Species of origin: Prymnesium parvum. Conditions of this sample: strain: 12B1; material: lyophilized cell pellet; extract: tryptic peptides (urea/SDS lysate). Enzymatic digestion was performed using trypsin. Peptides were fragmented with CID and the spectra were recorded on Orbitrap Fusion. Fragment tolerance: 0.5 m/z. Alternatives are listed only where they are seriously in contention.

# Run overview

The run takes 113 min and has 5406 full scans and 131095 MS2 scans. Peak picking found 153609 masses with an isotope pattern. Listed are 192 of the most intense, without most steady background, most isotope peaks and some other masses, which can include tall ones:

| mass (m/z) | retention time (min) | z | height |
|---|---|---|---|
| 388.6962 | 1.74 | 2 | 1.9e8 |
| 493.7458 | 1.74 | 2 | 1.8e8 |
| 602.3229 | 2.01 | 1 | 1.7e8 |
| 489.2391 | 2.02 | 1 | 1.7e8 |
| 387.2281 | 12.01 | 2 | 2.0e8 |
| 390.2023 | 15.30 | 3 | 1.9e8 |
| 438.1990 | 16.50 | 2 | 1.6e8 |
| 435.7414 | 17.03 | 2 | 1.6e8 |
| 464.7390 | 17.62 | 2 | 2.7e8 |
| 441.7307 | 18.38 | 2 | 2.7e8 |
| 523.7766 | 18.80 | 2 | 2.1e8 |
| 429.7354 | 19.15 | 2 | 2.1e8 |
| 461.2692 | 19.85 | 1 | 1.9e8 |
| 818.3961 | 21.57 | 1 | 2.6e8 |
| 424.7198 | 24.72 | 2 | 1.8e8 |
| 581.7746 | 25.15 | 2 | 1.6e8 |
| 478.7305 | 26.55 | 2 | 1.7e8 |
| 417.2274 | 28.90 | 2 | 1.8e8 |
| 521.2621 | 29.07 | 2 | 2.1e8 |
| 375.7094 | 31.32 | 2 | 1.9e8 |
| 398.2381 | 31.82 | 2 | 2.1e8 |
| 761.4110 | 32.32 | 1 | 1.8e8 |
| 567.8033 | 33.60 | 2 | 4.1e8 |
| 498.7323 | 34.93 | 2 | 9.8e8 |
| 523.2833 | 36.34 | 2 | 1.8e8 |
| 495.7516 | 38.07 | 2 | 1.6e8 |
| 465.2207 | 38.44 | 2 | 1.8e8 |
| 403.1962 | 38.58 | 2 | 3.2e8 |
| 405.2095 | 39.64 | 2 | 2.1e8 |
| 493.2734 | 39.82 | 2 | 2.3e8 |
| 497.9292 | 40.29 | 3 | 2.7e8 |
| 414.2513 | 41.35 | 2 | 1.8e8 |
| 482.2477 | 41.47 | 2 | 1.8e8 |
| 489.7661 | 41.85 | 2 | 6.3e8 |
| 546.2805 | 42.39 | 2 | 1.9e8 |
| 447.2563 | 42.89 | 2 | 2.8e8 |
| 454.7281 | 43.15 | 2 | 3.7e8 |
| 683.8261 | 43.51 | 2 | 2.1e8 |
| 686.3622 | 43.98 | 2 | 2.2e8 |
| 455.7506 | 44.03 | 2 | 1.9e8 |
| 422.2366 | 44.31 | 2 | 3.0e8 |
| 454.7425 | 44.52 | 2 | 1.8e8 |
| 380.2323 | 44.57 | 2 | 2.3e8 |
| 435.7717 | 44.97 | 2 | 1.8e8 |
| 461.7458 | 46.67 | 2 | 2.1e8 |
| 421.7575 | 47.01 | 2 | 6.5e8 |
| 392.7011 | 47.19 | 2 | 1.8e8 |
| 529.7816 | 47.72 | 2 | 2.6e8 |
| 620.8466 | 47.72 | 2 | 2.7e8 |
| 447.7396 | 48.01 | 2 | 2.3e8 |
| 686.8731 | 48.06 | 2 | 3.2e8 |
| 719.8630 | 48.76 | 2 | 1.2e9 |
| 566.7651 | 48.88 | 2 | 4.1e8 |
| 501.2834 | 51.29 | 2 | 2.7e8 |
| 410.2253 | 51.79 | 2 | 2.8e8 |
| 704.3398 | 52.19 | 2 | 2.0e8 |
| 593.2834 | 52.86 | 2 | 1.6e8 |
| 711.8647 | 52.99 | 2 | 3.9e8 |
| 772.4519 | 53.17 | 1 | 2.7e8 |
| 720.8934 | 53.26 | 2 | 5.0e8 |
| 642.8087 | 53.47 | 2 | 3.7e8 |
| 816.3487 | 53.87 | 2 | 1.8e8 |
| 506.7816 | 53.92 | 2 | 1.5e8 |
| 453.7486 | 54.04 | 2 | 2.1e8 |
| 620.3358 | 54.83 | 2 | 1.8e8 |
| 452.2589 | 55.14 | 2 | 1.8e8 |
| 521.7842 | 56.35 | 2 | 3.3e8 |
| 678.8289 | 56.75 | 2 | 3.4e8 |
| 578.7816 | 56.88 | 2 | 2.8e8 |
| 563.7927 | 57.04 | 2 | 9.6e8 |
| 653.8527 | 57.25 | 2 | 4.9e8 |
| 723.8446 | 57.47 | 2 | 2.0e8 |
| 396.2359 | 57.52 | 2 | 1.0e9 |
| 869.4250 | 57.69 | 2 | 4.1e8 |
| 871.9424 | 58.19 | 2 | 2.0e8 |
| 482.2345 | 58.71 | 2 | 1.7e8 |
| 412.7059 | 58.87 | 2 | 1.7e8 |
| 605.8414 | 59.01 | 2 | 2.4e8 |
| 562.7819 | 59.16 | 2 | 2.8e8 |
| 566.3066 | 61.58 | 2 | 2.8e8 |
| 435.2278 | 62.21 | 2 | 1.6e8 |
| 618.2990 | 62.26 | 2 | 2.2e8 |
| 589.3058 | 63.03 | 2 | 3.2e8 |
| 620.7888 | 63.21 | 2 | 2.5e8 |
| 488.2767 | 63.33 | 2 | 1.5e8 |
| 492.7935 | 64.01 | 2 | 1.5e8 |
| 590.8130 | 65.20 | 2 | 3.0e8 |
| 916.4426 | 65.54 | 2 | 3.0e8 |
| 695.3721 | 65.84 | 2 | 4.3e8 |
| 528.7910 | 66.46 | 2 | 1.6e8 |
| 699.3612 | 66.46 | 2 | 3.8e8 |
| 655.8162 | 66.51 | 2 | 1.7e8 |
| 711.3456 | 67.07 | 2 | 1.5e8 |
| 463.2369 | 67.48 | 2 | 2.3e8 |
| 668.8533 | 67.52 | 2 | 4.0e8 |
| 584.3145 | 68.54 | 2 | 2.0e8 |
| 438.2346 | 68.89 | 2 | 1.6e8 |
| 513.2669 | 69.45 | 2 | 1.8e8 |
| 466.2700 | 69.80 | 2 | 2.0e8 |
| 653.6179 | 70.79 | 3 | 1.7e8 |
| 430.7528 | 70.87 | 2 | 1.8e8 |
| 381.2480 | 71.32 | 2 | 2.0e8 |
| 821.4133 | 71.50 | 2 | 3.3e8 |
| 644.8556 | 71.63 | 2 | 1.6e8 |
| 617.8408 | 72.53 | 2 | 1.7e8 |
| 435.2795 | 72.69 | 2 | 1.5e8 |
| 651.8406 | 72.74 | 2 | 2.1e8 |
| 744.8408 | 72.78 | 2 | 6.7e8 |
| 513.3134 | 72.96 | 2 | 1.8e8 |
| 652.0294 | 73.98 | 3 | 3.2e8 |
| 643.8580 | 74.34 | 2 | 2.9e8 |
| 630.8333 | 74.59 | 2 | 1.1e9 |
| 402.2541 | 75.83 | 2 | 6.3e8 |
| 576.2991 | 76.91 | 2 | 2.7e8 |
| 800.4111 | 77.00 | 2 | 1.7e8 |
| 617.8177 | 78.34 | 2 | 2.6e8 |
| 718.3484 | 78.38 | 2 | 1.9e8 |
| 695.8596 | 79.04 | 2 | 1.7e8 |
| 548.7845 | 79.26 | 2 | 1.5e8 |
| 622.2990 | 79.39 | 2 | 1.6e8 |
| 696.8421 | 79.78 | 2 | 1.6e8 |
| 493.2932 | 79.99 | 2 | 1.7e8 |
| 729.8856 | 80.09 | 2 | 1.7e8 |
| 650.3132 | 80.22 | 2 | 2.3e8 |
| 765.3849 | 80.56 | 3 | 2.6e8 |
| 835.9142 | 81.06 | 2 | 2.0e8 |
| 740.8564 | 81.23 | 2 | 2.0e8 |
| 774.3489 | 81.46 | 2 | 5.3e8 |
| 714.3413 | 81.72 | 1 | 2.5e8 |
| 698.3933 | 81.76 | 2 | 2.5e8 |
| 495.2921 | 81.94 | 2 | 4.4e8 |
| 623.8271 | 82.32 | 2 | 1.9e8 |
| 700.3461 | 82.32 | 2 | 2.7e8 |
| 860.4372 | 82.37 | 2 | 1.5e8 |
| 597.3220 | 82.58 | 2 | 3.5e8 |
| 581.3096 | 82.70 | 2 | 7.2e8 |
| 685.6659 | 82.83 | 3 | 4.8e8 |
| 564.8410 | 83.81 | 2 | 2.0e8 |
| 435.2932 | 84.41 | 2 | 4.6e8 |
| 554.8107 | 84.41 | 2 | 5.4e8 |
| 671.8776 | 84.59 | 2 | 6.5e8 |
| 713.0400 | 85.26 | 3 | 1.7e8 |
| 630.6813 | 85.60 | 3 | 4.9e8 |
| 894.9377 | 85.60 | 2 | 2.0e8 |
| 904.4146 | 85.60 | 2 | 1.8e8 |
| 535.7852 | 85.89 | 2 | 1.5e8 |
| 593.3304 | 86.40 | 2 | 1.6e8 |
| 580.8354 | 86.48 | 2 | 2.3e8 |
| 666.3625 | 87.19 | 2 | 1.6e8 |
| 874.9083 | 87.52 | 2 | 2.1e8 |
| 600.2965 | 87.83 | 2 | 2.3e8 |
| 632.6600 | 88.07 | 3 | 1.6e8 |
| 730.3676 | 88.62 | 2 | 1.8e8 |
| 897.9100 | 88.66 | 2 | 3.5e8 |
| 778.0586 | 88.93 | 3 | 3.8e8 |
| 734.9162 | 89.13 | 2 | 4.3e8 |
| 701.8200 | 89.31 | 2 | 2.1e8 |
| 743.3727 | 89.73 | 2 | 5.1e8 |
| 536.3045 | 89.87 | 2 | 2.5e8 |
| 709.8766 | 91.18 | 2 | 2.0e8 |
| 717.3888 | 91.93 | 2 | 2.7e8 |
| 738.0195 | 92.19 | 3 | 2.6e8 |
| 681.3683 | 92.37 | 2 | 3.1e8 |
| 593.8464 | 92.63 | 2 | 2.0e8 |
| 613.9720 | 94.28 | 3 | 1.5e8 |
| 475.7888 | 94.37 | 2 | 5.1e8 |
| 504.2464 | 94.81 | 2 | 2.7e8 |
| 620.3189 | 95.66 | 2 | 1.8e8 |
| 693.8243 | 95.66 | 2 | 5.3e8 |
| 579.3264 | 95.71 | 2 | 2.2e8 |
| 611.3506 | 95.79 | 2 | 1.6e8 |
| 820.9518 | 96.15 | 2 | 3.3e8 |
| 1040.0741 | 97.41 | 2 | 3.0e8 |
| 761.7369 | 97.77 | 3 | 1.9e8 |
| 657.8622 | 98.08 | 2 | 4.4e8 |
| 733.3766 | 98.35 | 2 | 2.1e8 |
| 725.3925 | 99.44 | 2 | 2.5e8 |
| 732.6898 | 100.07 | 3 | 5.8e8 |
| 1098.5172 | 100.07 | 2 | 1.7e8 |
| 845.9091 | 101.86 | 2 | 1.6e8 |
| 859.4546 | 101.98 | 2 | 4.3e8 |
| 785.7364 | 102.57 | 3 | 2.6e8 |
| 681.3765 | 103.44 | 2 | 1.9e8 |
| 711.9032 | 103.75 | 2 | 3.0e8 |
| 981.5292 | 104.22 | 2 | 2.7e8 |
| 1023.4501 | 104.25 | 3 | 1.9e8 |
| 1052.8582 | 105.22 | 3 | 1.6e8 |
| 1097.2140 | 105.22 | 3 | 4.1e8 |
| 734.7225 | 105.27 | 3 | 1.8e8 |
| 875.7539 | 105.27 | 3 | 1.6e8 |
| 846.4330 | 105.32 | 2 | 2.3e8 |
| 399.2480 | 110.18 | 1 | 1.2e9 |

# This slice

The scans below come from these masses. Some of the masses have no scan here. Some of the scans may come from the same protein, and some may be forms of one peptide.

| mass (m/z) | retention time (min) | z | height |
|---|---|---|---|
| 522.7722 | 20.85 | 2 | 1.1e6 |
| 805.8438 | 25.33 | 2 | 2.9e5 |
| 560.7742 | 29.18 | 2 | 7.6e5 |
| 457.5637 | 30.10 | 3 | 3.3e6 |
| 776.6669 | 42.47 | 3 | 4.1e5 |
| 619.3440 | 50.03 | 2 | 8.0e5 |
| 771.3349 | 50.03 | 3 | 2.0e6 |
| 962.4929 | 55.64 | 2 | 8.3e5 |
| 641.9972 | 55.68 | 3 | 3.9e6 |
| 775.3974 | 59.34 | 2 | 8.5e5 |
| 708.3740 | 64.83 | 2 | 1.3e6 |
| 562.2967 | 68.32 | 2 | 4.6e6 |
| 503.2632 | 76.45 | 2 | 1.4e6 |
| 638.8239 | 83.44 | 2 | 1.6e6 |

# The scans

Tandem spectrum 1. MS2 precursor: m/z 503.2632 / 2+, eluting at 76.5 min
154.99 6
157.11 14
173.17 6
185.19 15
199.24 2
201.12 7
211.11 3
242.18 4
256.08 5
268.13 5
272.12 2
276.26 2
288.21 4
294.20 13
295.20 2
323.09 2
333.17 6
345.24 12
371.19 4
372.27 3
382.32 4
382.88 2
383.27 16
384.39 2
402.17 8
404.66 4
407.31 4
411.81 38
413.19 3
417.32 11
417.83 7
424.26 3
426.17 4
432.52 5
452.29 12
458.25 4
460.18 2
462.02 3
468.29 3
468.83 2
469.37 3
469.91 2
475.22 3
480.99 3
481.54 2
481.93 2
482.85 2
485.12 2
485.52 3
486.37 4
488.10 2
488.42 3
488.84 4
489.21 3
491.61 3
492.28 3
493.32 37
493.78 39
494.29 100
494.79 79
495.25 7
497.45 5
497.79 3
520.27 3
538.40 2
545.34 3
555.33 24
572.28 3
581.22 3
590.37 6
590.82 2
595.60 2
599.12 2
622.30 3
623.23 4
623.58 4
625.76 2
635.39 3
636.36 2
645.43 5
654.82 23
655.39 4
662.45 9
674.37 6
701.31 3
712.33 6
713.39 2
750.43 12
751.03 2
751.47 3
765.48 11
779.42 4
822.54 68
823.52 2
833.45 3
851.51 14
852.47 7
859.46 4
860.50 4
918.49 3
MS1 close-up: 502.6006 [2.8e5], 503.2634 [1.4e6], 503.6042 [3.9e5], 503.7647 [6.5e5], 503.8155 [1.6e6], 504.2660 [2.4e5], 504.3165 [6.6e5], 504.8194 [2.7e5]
Peak annotations:
494.29 → precursor-H2O 2+
851.51 → y7
294.20 → y2
750.43 → y6
417.32 → y7-H2O 2+
852.47 → y7 13C
712.33 → b7
256.08 → b3
371.19 → b4
407.31 → y3
859.46 → b8
468.29 → b5-H2O
635.39 → y5
833.45 → y7-H2O
713.39 → b7 13C
What it could be:
  GPTDDLIFK 99%
Source protein: Autophagy-related protein 9 (AB1Y20_008658, A0AB34ITV7)

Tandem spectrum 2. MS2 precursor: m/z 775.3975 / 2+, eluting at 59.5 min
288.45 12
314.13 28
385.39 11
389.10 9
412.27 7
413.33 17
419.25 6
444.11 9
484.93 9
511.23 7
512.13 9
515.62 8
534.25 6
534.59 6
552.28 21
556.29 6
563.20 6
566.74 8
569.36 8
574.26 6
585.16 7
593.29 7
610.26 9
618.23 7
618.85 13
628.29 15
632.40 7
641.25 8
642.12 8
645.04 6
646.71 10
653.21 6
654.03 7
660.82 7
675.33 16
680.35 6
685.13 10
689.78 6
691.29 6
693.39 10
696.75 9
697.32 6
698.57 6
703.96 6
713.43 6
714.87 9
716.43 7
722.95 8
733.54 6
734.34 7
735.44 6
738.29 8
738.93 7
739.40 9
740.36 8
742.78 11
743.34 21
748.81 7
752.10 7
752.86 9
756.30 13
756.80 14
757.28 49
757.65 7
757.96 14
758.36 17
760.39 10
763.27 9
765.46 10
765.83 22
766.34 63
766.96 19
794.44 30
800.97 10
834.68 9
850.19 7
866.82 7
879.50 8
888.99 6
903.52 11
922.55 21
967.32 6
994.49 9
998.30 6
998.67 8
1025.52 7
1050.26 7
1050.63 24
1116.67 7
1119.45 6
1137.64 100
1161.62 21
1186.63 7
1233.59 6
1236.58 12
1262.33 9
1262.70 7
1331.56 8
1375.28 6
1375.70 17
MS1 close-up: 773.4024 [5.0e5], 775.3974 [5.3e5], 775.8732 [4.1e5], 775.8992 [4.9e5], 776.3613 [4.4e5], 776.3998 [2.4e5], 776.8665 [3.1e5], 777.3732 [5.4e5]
Peak annotations:
1137.64 → y9
766.34 → precursor-H2O 2+
794.44 → y6
314.13 → b3
1050.63 → y8
922.55 → y7
552.28 → y4
1161.62 → b10
413.33 → b4
1375.70 → b12
675.33 → y11 2+
628.29 → b6
618.85 → y10 2+
756.30 → b7
288.45 → y2
1236.58 → y10
385.39 → a4
739.40 → b7-NH3
389.10 → y3
738.29 → b7-H2O
998.67 → b9
569.36 → y9 2+
1262.70 → b11
534.25 → y4-H2O
680.35 → y5
What it could be:
  AELVSQQNQYTIR 99%
Source protein: Dynein heavy chain (AB1Y20_010554, A0AB34ISL0)

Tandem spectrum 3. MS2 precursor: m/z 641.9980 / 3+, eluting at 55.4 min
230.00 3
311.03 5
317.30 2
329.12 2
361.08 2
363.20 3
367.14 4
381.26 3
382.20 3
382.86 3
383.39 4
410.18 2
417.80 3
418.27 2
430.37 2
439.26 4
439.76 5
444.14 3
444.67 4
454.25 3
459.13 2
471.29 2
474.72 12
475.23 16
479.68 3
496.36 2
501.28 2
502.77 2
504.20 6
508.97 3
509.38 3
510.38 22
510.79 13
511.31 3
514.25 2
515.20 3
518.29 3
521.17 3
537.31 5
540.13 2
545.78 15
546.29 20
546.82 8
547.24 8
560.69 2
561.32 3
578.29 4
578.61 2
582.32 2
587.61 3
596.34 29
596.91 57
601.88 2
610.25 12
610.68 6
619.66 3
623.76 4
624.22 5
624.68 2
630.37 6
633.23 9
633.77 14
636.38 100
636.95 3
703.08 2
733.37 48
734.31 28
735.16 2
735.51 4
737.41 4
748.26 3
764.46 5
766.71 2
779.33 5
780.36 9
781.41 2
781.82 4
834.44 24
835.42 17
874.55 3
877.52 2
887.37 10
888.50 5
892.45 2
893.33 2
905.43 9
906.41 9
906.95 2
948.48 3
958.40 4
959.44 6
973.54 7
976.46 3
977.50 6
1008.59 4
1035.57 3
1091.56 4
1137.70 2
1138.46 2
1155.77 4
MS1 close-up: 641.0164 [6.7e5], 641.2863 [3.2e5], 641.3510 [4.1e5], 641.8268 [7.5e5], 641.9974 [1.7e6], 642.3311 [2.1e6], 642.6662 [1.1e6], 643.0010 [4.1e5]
Peak annotations:
636.38 → y6
733.37 → y7
596.34 → b13 2+
734.31 → y7 13C
834.44 → y8
510.38 → b11 2+
546.29 → b12 2+
474.72 → b10 2+
887.37 → y9-H2O
905.43 → y9
764.46 → b8
976.46 → y10
363.20 → y3
948.48 → b10
521.17 → y5
877.52 → b9
What it could be:
  ARPAPEAALAAATPDSATSR 90%
Source protein: Autophagy-related protein 9 (AB1Y20_008658, A0AB34ITV7)

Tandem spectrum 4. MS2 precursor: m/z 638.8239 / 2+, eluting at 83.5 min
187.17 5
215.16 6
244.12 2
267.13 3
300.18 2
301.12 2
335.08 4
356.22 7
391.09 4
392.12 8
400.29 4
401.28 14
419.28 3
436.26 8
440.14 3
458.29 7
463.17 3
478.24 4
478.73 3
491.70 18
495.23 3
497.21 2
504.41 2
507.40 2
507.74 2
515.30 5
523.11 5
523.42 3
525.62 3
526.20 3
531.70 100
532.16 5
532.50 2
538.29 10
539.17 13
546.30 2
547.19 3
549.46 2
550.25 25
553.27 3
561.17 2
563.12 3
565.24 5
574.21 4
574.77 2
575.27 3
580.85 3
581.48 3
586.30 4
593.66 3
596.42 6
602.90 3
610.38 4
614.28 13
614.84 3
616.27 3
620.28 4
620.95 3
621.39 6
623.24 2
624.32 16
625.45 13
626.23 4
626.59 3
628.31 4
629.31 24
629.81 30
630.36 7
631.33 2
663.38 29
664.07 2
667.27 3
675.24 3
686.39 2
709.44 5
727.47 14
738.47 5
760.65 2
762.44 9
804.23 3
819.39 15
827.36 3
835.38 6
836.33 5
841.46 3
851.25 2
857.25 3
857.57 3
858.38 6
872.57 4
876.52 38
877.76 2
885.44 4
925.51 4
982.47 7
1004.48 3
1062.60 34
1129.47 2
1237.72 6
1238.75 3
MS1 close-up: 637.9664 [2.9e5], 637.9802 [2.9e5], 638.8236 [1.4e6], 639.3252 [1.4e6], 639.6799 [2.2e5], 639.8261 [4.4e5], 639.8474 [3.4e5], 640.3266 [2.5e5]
Peak annotations:
531.70 → y9 2+
876.52 → y8
1062.60 → y9
629.81 → precursor-H2O 2+
663.38 → y5
550.25 → y4
819.39 → y7
401.28 → b3
727.47 → b7
614.28 → b6
762.44 → y6
436.26 → y3
458.29 → b4
596.42 → b6-H2O
215.16 → b2
187.17 → a2
709.44 → b7-H2O
515.30 → b5
925.51 → b9-NH3
841.46 → b8
497.21 → b5-H2O
What it could be:
  TLWGGVINTC(+57.02)R 99%
Source protein: Autophagy-related protein 9 (AB1Y20_008658, A0AB34ITV7)

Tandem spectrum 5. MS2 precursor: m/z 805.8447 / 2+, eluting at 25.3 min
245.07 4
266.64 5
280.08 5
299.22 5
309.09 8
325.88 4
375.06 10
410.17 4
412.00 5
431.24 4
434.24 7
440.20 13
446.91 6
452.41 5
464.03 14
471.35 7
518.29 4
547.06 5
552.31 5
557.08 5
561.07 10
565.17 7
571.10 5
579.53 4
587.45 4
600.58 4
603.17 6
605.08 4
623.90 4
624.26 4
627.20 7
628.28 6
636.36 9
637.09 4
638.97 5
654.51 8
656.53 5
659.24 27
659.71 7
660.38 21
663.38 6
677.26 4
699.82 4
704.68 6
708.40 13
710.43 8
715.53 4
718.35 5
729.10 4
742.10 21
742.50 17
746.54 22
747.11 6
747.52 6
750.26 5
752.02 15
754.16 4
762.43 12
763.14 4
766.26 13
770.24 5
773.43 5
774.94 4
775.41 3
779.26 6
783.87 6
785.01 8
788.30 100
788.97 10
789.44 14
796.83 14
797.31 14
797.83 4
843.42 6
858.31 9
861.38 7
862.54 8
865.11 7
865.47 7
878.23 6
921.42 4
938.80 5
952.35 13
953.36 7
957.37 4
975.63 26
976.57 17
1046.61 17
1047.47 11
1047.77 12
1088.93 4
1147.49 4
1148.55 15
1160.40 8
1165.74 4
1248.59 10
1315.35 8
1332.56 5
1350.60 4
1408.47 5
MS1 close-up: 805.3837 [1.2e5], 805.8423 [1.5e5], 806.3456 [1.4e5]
Peak annotations:
659.24 → y6
975.63 → y9
746.54 → y7
1046.61 → y10
976.57 → y9 13C
796.83 → precursor-H2O 2+
464.03 → b4
952.35 → b9
1047.47 → y10 13C
1248.59 → y12
636.36 → b6
1160.40 → b11-NH3
434.24 → y4
565.17 → b5
865.47 → b8
861.38 → y8
953.36 → b9 13C
843.42 → y8-H2O
547.06 → b5-H2O
750.26 → b7
1332.56 → b13-NH3
957.37 → y9-H2O
1147.49 → y11
What it could be:
  AMC(+57.02)TTANDSPQTASR 99%
Source protein: 3-oxoacyl-[acyl-carrier-protein] synthase (AB1Y20_002784, A0AB34JAJ5)

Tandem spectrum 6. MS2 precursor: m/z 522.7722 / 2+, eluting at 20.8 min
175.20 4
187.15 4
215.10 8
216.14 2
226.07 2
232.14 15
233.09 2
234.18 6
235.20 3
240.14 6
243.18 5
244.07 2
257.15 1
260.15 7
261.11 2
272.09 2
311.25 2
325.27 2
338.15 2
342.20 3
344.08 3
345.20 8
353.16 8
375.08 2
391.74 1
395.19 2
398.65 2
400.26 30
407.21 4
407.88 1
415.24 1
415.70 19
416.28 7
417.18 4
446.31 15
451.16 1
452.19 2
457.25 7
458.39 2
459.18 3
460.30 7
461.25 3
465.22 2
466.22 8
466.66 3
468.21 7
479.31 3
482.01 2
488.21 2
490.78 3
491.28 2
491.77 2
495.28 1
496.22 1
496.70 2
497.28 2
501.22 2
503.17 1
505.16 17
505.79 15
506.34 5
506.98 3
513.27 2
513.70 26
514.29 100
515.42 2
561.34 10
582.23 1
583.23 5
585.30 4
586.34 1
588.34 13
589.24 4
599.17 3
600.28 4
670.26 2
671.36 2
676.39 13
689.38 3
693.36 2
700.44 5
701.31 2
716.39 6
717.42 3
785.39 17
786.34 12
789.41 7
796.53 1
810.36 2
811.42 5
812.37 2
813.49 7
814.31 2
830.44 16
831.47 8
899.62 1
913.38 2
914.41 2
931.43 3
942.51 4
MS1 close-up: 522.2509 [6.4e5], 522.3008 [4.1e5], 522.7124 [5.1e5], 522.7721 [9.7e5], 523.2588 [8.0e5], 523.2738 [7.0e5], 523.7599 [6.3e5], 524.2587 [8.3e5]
Peak annotations:
513.70 → precursor-H2O 2+
415.70 → y7 2+
785.39 → a7
830.44 → y7
232.14 → y2
588.34 → y5
831.47 → y7 13C
345.20 → y3
460.30 → y4
457.25 → b4
716.39 → y6
700.44 → b6
187.15 → a2
585.30 → b5
589.24 → y5 13C
175.20 → y1
931.43 → y8
717.42 → y6 13C
461.25 → y4 13C
311.25 → b3-H2O
701.31 → b6 13C
458.39 → b4 13C
586.34 → b5 13C
What it could be:
  LTNQQDIGR 99%
Source protein: Dynein heavy chain (AB1Y20_010554, A0AB34ISL0)

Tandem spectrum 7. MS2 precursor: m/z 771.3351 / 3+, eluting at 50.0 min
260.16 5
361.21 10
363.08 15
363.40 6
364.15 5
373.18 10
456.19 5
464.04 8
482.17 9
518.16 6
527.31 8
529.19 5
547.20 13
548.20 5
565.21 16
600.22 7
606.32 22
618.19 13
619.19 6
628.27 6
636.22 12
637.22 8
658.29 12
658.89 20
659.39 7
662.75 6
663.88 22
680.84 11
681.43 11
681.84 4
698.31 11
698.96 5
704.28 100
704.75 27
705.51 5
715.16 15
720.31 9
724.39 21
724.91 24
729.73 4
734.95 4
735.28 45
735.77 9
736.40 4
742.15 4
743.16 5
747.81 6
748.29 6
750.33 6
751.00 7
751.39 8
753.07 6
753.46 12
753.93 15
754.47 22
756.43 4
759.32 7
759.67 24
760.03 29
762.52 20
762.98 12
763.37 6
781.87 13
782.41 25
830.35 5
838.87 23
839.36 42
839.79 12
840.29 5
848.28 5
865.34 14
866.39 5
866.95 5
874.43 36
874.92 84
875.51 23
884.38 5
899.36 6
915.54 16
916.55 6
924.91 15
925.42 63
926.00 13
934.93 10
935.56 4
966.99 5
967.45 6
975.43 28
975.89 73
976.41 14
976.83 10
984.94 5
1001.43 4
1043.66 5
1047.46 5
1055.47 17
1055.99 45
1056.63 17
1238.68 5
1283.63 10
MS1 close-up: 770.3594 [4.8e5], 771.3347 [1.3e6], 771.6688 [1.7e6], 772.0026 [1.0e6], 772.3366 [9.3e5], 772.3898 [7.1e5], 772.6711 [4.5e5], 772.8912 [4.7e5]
Against scan 5, the neutral mass is about 701.31 Da heavier. Shared peaks include that scan's b4, b5, b6, b7 and b8.
Peak annotations:
704.28 → y19 3+
975.89 → y18 2+
925.42 → y17 2+
839.36 → y15 2+
874.43 → y16 2+
606.32 → y5-NH3
724.39 → y13 2+
1055.47 → y19 2+
565.21 → b5
363.08 → b3
865.34 → b8
781.87 → y14 2+
547.20 → b5-H2O
618.19 → b6-H2O
636.22 → b6
680.84 → y12 2+
361.21 → y3
720.31 → y6
464.04 → b4
619.19 → b6-H2O 13C
750.33 → b7
866.39 → b8 13C
548.20 → b5-H2O 13C
848.28 → b8-NH3
What it could be:
  AMC(+57.02)TTANDSPQTASRPFDADR 99%
Source protein: 3-oxoacyl-[acyl-carrier-protein] synthase (AB1Y20_002784, A0AB34JAJ5)

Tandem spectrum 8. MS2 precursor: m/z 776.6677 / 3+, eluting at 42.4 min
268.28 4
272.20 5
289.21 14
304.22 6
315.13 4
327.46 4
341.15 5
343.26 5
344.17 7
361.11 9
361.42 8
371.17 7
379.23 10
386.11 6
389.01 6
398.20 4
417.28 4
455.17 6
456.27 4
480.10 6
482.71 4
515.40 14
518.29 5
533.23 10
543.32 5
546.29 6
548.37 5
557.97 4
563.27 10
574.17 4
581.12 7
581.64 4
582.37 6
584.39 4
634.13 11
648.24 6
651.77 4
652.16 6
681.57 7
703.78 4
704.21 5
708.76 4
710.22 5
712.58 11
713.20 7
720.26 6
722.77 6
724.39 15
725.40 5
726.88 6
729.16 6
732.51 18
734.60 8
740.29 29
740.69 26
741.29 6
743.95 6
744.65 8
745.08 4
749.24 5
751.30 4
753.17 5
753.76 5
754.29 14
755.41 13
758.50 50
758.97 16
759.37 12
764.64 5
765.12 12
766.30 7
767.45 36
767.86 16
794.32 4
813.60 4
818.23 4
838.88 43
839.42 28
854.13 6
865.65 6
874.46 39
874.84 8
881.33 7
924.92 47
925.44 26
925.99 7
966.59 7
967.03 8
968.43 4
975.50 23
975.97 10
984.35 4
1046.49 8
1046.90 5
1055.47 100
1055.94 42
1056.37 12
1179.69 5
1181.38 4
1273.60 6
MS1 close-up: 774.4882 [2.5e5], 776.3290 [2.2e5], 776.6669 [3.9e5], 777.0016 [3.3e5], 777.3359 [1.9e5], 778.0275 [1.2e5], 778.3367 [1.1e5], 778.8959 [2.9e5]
Relative to scan 7, this peptide measures about 16.00 Da heavier. The peaks in common include scan 7's y6, y13 2+, y15 2+, y16 2+ and y19 2+. Moved by the same mass: scan 7's b4 to 480.10, b5 to 581.12, b6 to 652.16, b8 to 881.33.
Peak annotations:
1055.47 → y19 2+
924.92 → y17 2+
838.88 → y15 2+
874.46 → y16 2+
975.50 → y18 2+ or b18-H2O 2+
724.39 → y13 2+
634.13 → b6-H2O
563.27 → b5-H2O
533.23 → b10 2+
379.23 → b3 or y10 3+
361.11 → y3 or b3-H2O
881.33 → b8
581.12 → b5
720.26 → y6
652.16 → b6
480.10 → b4
968.43 → b9
What it could be:
  AM(+15.99)C(+57.02)TTANDSPQTASRPFDADR 99%
Source protein: 3-oxoacyl-[acyl-carrier-protein] synthase (AB1Y20_002784, A0AB34JAJ5)

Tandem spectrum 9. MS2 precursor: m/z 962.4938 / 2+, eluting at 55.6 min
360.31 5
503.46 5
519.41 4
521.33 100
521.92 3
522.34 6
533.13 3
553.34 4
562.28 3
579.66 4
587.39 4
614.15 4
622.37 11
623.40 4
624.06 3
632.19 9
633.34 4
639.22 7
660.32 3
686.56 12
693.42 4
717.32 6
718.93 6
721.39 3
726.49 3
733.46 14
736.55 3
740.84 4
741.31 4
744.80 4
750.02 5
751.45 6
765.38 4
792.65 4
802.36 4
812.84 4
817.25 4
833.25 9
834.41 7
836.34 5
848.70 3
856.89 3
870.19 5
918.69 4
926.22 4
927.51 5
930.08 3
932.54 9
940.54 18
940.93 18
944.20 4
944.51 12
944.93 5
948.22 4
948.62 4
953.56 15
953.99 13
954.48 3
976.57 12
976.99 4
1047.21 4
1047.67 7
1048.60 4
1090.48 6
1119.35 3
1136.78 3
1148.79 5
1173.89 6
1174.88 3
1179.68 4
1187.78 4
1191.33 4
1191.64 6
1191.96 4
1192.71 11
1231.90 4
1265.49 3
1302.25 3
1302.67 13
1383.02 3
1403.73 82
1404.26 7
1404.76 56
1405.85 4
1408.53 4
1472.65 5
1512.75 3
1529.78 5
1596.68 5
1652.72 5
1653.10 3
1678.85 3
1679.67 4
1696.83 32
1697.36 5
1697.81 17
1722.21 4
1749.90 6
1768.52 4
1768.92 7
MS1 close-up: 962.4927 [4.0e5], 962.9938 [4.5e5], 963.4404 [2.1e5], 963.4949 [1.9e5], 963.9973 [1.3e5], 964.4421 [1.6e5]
Same neutral mass as scan 3, at another charge and at about the same time. Recurring here: scan 3's b10, y5, y7, y8 and y10.
Peak annotations:
521.33 → y5
1403.73 → b15
1696.83 → y18
953.56 → precursor-H2O 2+
733.46 → y7
1302.67 → y14
976.57 → y10
622.37 → b6
834.41 → y8
1749.90 → b19
1191.64 → b13
948.62 → b10
1679.67 → y18-H2O 13C
693.42 → b7
623.40 → b6 13C
1678.85 → y18-H2O
What it could be:
  ARPAPEAALAAATPDSATSR 99%
Source protein: Autophagy-related protein 9 (AB1Y20_008658, A0AB34ITV7)

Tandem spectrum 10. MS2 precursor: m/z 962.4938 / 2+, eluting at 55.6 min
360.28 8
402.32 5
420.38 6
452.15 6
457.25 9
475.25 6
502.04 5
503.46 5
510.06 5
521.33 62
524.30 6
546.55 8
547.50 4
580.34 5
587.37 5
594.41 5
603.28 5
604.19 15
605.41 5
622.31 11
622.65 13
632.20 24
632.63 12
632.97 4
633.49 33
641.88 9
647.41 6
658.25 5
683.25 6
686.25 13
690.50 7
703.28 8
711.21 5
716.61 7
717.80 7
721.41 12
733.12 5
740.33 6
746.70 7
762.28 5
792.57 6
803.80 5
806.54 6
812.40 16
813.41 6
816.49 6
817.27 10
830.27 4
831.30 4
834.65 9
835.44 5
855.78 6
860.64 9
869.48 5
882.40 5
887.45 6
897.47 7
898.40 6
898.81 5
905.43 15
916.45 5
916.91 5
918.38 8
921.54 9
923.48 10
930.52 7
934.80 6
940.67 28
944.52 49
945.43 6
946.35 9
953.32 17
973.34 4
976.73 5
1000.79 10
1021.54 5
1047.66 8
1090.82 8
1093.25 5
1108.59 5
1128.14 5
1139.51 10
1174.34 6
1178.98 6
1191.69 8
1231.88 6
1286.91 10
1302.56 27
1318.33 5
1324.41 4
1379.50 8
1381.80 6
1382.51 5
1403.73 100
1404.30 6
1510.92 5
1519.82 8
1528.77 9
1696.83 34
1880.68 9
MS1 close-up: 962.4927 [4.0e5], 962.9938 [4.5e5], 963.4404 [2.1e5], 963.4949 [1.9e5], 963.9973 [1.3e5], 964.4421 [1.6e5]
Same precursor as scan 9 and at about the same time. The peaks in common include that scan's b6, b13, b15, y5, y14 and y18.
Peak annotations:
1403.73 → b15
521.33 → y5
1696.83 → y18
1302.56 → y14
953.32 → precursor-H2O 2+
905.43 → y9
604.19 → b6-H2O
622.31 → b6
1528.77 → y16
1191.69 → b13
930.52 → b10-H2O
887.45 → y9-H2O
524.30 → y11 2+
475.25 → b5-H2O
594.41 → a6
What it could be:
  ARPAPEAALAAATPDSATSR 99%
Source protein: Autophagy-related protein 9 (AB1Y20_008658, A0AB34ITV7)

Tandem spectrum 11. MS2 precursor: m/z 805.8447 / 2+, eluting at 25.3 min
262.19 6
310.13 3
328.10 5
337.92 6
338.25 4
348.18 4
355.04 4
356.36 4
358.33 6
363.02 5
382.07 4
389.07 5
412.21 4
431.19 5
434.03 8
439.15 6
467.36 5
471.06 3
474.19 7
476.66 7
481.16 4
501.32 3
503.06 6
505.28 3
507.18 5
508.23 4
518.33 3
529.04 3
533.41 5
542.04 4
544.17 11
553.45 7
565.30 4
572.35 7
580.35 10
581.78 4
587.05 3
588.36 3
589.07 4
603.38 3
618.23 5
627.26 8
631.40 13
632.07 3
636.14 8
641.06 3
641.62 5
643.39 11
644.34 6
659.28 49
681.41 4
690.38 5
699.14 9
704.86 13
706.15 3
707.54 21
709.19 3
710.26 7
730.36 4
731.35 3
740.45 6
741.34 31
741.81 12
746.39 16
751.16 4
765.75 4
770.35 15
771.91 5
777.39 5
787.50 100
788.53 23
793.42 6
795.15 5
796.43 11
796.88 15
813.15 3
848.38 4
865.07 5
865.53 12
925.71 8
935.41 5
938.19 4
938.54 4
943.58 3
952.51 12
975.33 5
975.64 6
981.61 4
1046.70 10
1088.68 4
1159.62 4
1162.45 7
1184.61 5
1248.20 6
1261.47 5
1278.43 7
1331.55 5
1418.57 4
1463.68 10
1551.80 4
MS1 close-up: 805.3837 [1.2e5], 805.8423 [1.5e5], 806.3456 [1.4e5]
Same precursor as scan 5 and at about the same time. The peaks in common include that scan's b5, b6, b8, b9, y6, y7, y9 and y10.
Peak annotations:
659.28 → y6
746.39 → y7
770.35 → y14 2+
796.88 → precursor-H2O 2+
704.86 → y13 2+
952.51 → b9
865.53 → b8
544.17 → y5-H2O
1046.70 → y10
636.14 → b6
1278.43 → b12
262.19 → y2
618.23 → b6-H2O
1331.55 → b13-H2O
1261.47 → b12-NH3
935.41 → b9-NH3
363.02 → b3
975.33 → y9
565.30 → b5
848.38 → b8-NH3
1418.57 → b14-H2O
What it could be:
  AMC(+57.02)TTANDSPQTASR 99%
Source protein: 3-oxoacyl-[acyl-carrier-protein] synthase (AB1Y20_002784, A0AB34JAJ5)

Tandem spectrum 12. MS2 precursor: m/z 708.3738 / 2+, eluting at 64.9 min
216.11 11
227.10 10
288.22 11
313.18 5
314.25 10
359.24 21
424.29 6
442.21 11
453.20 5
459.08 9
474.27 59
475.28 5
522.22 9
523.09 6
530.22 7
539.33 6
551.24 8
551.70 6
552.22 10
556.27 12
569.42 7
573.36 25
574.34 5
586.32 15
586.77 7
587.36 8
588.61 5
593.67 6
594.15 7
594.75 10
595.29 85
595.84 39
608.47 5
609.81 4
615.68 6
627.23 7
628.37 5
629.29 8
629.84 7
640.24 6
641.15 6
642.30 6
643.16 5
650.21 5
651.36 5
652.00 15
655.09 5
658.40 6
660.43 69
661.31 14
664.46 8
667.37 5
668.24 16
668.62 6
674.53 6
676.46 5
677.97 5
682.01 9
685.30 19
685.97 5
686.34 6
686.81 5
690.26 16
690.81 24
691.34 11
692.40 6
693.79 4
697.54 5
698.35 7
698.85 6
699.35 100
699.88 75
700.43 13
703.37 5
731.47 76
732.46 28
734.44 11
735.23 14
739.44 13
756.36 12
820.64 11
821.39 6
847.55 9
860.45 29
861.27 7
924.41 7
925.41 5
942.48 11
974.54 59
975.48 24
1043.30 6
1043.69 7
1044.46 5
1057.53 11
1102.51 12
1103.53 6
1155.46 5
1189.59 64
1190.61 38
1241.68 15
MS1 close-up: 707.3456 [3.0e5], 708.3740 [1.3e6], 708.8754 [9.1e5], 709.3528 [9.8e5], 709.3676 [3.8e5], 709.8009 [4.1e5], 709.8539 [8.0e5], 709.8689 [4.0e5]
Peak annotations:
699.35 → precursor-H2O 2+
595.29 → y11 2+
731.47 → y7
660.43 → y6
1189.59 → y11
474.27 → y4
974.54 → y9
1190.61 → y11 13C
860.45 → y8
732.46 → y7 13C
573.36 → y5
975.48 → y9 13C
359.24 → y3
685.30 → b6
1241.68 → b12
652.00 → y12 2+
586.32 → y11-H2O 2+
661.31 → y6 13C
739.44 → b7-NH3
756.36 → b7
1102.51 → y10
556.27 → b5
442.21 → b4
288.22 → y2
942.48 → b9
1057.53 → b10
314.25 → b3
227.10 → b2
861.27 → y8 13C
924.41 → b9-H2O
642.30 → y6-H2O
424.29 → b4-H2O
1103.53 → y10 13C
539.33 → b5-NH3
574.34 → y5 13C
667.37 → b6-H2O
475.28 → y4 13C
What it could be:
  LLSQNEASVDALR 99%
Source protein: Dynein heavy chain (AB1Y20_010554, A0AB34ISL0)

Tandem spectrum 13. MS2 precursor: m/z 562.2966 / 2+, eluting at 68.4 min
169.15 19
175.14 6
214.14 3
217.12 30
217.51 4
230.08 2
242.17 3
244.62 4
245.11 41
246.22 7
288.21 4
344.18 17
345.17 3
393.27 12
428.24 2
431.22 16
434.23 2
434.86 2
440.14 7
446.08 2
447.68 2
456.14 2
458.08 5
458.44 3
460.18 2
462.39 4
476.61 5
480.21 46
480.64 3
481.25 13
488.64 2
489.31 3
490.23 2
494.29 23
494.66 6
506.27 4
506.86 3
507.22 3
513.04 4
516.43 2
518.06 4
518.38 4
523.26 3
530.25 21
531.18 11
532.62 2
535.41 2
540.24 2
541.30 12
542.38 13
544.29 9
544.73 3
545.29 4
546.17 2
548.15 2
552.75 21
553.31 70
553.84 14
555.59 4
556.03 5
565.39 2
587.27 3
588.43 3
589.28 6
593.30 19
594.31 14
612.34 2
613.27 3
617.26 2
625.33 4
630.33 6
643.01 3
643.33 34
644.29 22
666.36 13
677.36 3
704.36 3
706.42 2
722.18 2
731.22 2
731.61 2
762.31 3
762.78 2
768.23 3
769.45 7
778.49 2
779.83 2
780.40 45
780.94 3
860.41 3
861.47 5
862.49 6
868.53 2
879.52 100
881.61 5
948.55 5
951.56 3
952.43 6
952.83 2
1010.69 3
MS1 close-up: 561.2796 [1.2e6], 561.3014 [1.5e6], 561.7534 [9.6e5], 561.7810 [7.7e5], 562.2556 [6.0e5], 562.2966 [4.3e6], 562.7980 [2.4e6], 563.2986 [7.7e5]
Peak annotations:
879.52 → y8
553.31 → precursor-H2O 2+
780.40 → y7
245.11 → b2
217.12 → a2
494.29 → y4
344.18 → b3
431.22 → y8-H2O 2+
666.36 → y6
393.27 → y3
541.30 → b5-H2O
862.49 → y8-NH3
630.33 → b6
175.14 → y1
613.27 → b6-NH3
860.41 → b8-H2O
612.34 → b6-H2O
565.39 → y5
What it could be:
  LMVNTATFAR 99%
Source protein: Autophagy-related protein 9 (AB1Y20_008658, A0AB34ITV7)

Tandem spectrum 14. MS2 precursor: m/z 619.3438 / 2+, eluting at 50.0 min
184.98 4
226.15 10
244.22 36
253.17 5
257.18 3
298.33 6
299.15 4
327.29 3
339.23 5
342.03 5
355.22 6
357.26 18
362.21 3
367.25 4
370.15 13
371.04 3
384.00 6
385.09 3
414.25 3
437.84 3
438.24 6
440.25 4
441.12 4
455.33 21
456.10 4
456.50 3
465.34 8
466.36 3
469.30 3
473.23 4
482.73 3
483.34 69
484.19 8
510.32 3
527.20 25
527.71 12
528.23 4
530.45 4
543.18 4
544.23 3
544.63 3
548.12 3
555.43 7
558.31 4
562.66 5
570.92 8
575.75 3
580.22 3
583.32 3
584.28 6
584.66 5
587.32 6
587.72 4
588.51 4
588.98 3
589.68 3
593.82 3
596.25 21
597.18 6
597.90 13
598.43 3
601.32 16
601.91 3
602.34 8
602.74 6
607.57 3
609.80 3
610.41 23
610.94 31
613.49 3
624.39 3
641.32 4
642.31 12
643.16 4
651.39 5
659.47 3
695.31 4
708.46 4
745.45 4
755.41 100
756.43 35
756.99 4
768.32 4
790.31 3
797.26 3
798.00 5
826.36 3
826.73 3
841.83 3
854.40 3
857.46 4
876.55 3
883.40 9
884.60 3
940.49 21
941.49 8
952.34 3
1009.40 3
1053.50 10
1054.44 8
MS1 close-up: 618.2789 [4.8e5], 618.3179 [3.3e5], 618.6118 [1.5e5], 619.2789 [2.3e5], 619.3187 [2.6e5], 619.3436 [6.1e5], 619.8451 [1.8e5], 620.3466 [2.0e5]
Peak annotations:
755.41 → y9
483.34 → b6
756.43 → y9 13C
527.20 → y13 2+
610.41 → precursor-H2O 2+
940.49 → y12
455.33 → a6
1053.50 → y13
883.40 → y11
484.19 → b6 13C
1054.44 → y13 13C
465.34 → b6-H2O
941.49 → y12 13C
355.22 → b4
587.32 → y7
651.39 → b8
708.46 → b9
641.32 → y8-NH3
826.36 → y10
362.21 → y4
876.55 → b11
327.29 → a4
466.36 → b6-H2O 13C
What it could be:
  LALGGAPAGPAGTGK 99%
Source protein: Dynein heavy chain (AB1Y20_010554, A0AB34ISL0)

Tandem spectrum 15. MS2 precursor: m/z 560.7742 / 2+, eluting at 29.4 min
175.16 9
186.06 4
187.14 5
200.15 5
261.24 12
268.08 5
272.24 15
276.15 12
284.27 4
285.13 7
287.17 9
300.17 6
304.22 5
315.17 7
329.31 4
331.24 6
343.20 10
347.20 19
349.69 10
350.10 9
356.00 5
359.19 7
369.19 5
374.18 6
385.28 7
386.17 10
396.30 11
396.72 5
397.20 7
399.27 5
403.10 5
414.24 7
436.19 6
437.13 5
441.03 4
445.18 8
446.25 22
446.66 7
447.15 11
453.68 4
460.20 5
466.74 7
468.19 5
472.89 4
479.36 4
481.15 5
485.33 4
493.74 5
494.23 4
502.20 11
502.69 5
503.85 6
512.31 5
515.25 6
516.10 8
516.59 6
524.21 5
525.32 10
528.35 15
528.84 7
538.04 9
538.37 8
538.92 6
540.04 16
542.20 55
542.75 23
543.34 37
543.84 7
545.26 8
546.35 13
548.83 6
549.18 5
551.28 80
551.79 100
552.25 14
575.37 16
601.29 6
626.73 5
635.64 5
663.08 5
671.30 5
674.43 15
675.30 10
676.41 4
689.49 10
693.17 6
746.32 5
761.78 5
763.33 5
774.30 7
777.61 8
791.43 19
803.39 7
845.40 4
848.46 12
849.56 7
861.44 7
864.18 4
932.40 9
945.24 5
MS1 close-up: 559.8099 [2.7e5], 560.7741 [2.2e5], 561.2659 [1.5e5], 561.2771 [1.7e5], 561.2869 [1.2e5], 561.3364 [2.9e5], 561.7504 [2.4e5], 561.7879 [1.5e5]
Peak annotations:
551.79 → precursor-H2O 2+
446.25 → y4
347.20 → y3
575.37 → y5
674.43 → y6
546.35 → b5
276.15 → y2
447.15 → b4
932.40 → y8
175.16 → y1
774.30 → b7
803.39 → y7
300.17 → b3-H2O
845.40 → b8
What it could be:
  STEEVEVATR 99%
Source protein: Dynein heavy chain (AB1Y20_010554, A0AB34ISL0)

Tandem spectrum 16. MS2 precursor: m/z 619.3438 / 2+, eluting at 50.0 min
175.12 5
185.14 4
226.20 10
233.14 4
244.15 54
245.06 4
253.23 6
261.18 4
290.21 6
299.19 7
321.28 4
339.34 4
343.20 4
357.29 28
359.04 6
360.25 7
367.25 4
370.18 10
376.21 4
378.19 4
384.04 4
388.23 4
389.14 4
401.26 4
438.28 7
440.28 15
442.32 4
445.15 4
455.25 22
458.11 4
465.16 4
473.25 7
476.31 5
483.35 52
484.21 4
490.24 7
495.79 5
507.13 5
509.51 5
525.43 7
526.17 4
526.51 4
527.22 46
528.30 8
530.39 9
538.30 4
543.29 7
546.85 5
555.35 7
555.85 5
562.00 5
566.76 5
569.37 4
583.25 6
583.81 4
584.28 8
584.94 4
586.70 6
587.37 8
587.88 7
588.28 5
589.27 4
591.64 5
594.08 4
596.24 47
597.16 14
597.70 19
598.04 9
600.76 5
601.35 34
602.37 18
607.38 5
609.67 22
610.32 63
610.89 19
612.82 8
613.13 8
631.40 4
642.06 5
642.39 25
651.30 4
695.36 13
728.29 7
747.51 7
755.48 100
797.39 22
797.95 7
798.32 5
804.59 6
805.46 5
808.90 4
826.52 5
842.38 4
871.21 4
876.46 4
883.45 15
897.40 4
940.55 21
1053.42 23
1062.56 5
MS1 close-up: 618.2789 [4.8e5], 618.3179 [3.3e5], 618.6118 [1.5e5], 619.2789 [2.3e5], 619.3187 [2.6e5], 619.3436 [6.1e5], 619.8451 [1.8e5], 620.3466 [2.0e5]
Same precursor as scan 14 and at about the same time. Recurring here: that scan's b6, b11, y7, y9, y10, y11, y12 and y13 2+.
Peak annotations:
755.48 → y9
610.32 → precursor-H2O 2+
483.35 → b6
527.22 → y13 2+
455.25 → a6
940.55 → y12
883.45 → y11
530.39 → y6
587.37 → y7
826.52 → y10
185.14 → b2
569.37 → y7-H2O
876.46 → b11
484.21 → b6 13C
What it could be:
  LALGGAPAGPAGTGK 99%
Source protein: Dynein heavy chain (AB1Y20_010554, A0AB34ISL0)

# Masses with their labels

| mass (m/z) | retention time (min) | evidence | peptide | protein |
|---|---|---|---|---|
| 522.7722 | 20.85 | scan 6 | LTNQQDIGR | Dynein heavy chain (A0AB34ISL0) |
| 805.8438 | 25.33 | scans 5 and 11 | AMC(+57.02)TTANDSPQTASR | 3-oxoacyl-[acyl-carrier-protein] synthase (A0AB34JAJ5) |
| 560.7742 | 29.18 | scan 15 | STEEVEVATR | Dynein heavy chain (A0AB34ISL0) |
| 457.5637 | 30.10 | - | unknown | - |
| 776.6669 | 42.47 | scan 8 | AM(+15.99)C(+57.02)TTANDSPQTASRPFDADR | 3-oxoacyl-[acyl-carrier-protein] synthase (A0AB34JAJ5) |
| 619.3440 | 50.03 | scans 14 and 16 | LALGGAPAGPAGTGK | Dynein heavy chain (A0AB34ISL0) |
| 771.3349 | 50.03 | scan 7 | AMC(+57.02)TTANDSPQTASRPFDADR | 3-oxoacyl-[acyl-carrier-protein] synthase (A0AB34JAJ5) |
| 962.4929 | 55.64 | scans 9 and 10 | ARPAPEAALAAATPDSATSR | Autophagy-related protein 9 (A0AB34ITV7) |
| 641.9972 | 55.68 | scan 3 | ARPAPEAALAAATPDSATSR | Autophagy-related protein 9 (A0AB34ITV7) |
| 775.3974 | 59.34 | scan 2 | AELVSQQNQYTIR | Dynein heavy chain (A0AB34ISL0) |
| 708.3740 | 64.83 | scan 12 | LLSQNEASVDALR | Dynein heavy chain (A0AB34ISL0) |
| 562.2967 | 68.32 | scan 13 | LMVNTATFAR | Autophagy-related protein 9 (A0AB34ITV7) |
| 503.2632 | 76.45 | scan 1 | GPTDDLIFK | Autophagy-related protein 9 (A0AB34ITV7) |
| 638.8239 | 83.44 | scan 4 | TLWGGVINTC(+57.02)R | Autophagy-related protein 9 (A0AB34ITV7) |

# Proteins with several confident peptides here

- Scans 1, 3, 4, 9, 10 and 13: 4 peptides of Autophagy-related protein 9 (AB1Y20_008658, A0AB34ITV7). These scans cover residues 180-190, 213-222, 230-238 and 417-436 of its 443 residues.
- Scans 2, 6, 12, 14, 15 and 16: 5 peptides of Dynein heavy chain (AB1Y20_010554, A0AB34ISL0). These scans cover residues 1851-1865, 2720-2728, 3055-3067, 3622-3634 and 4402-4411 of its 4506 residues.
- Scans 5, 7, 8 and 11: 2 peptides of 3-oxoacyl-[acyl-carrier-protein] synthase (AB1Y20_002784, A0AB34JAJ5). These scans cover residues 254-274 of its 465 residues.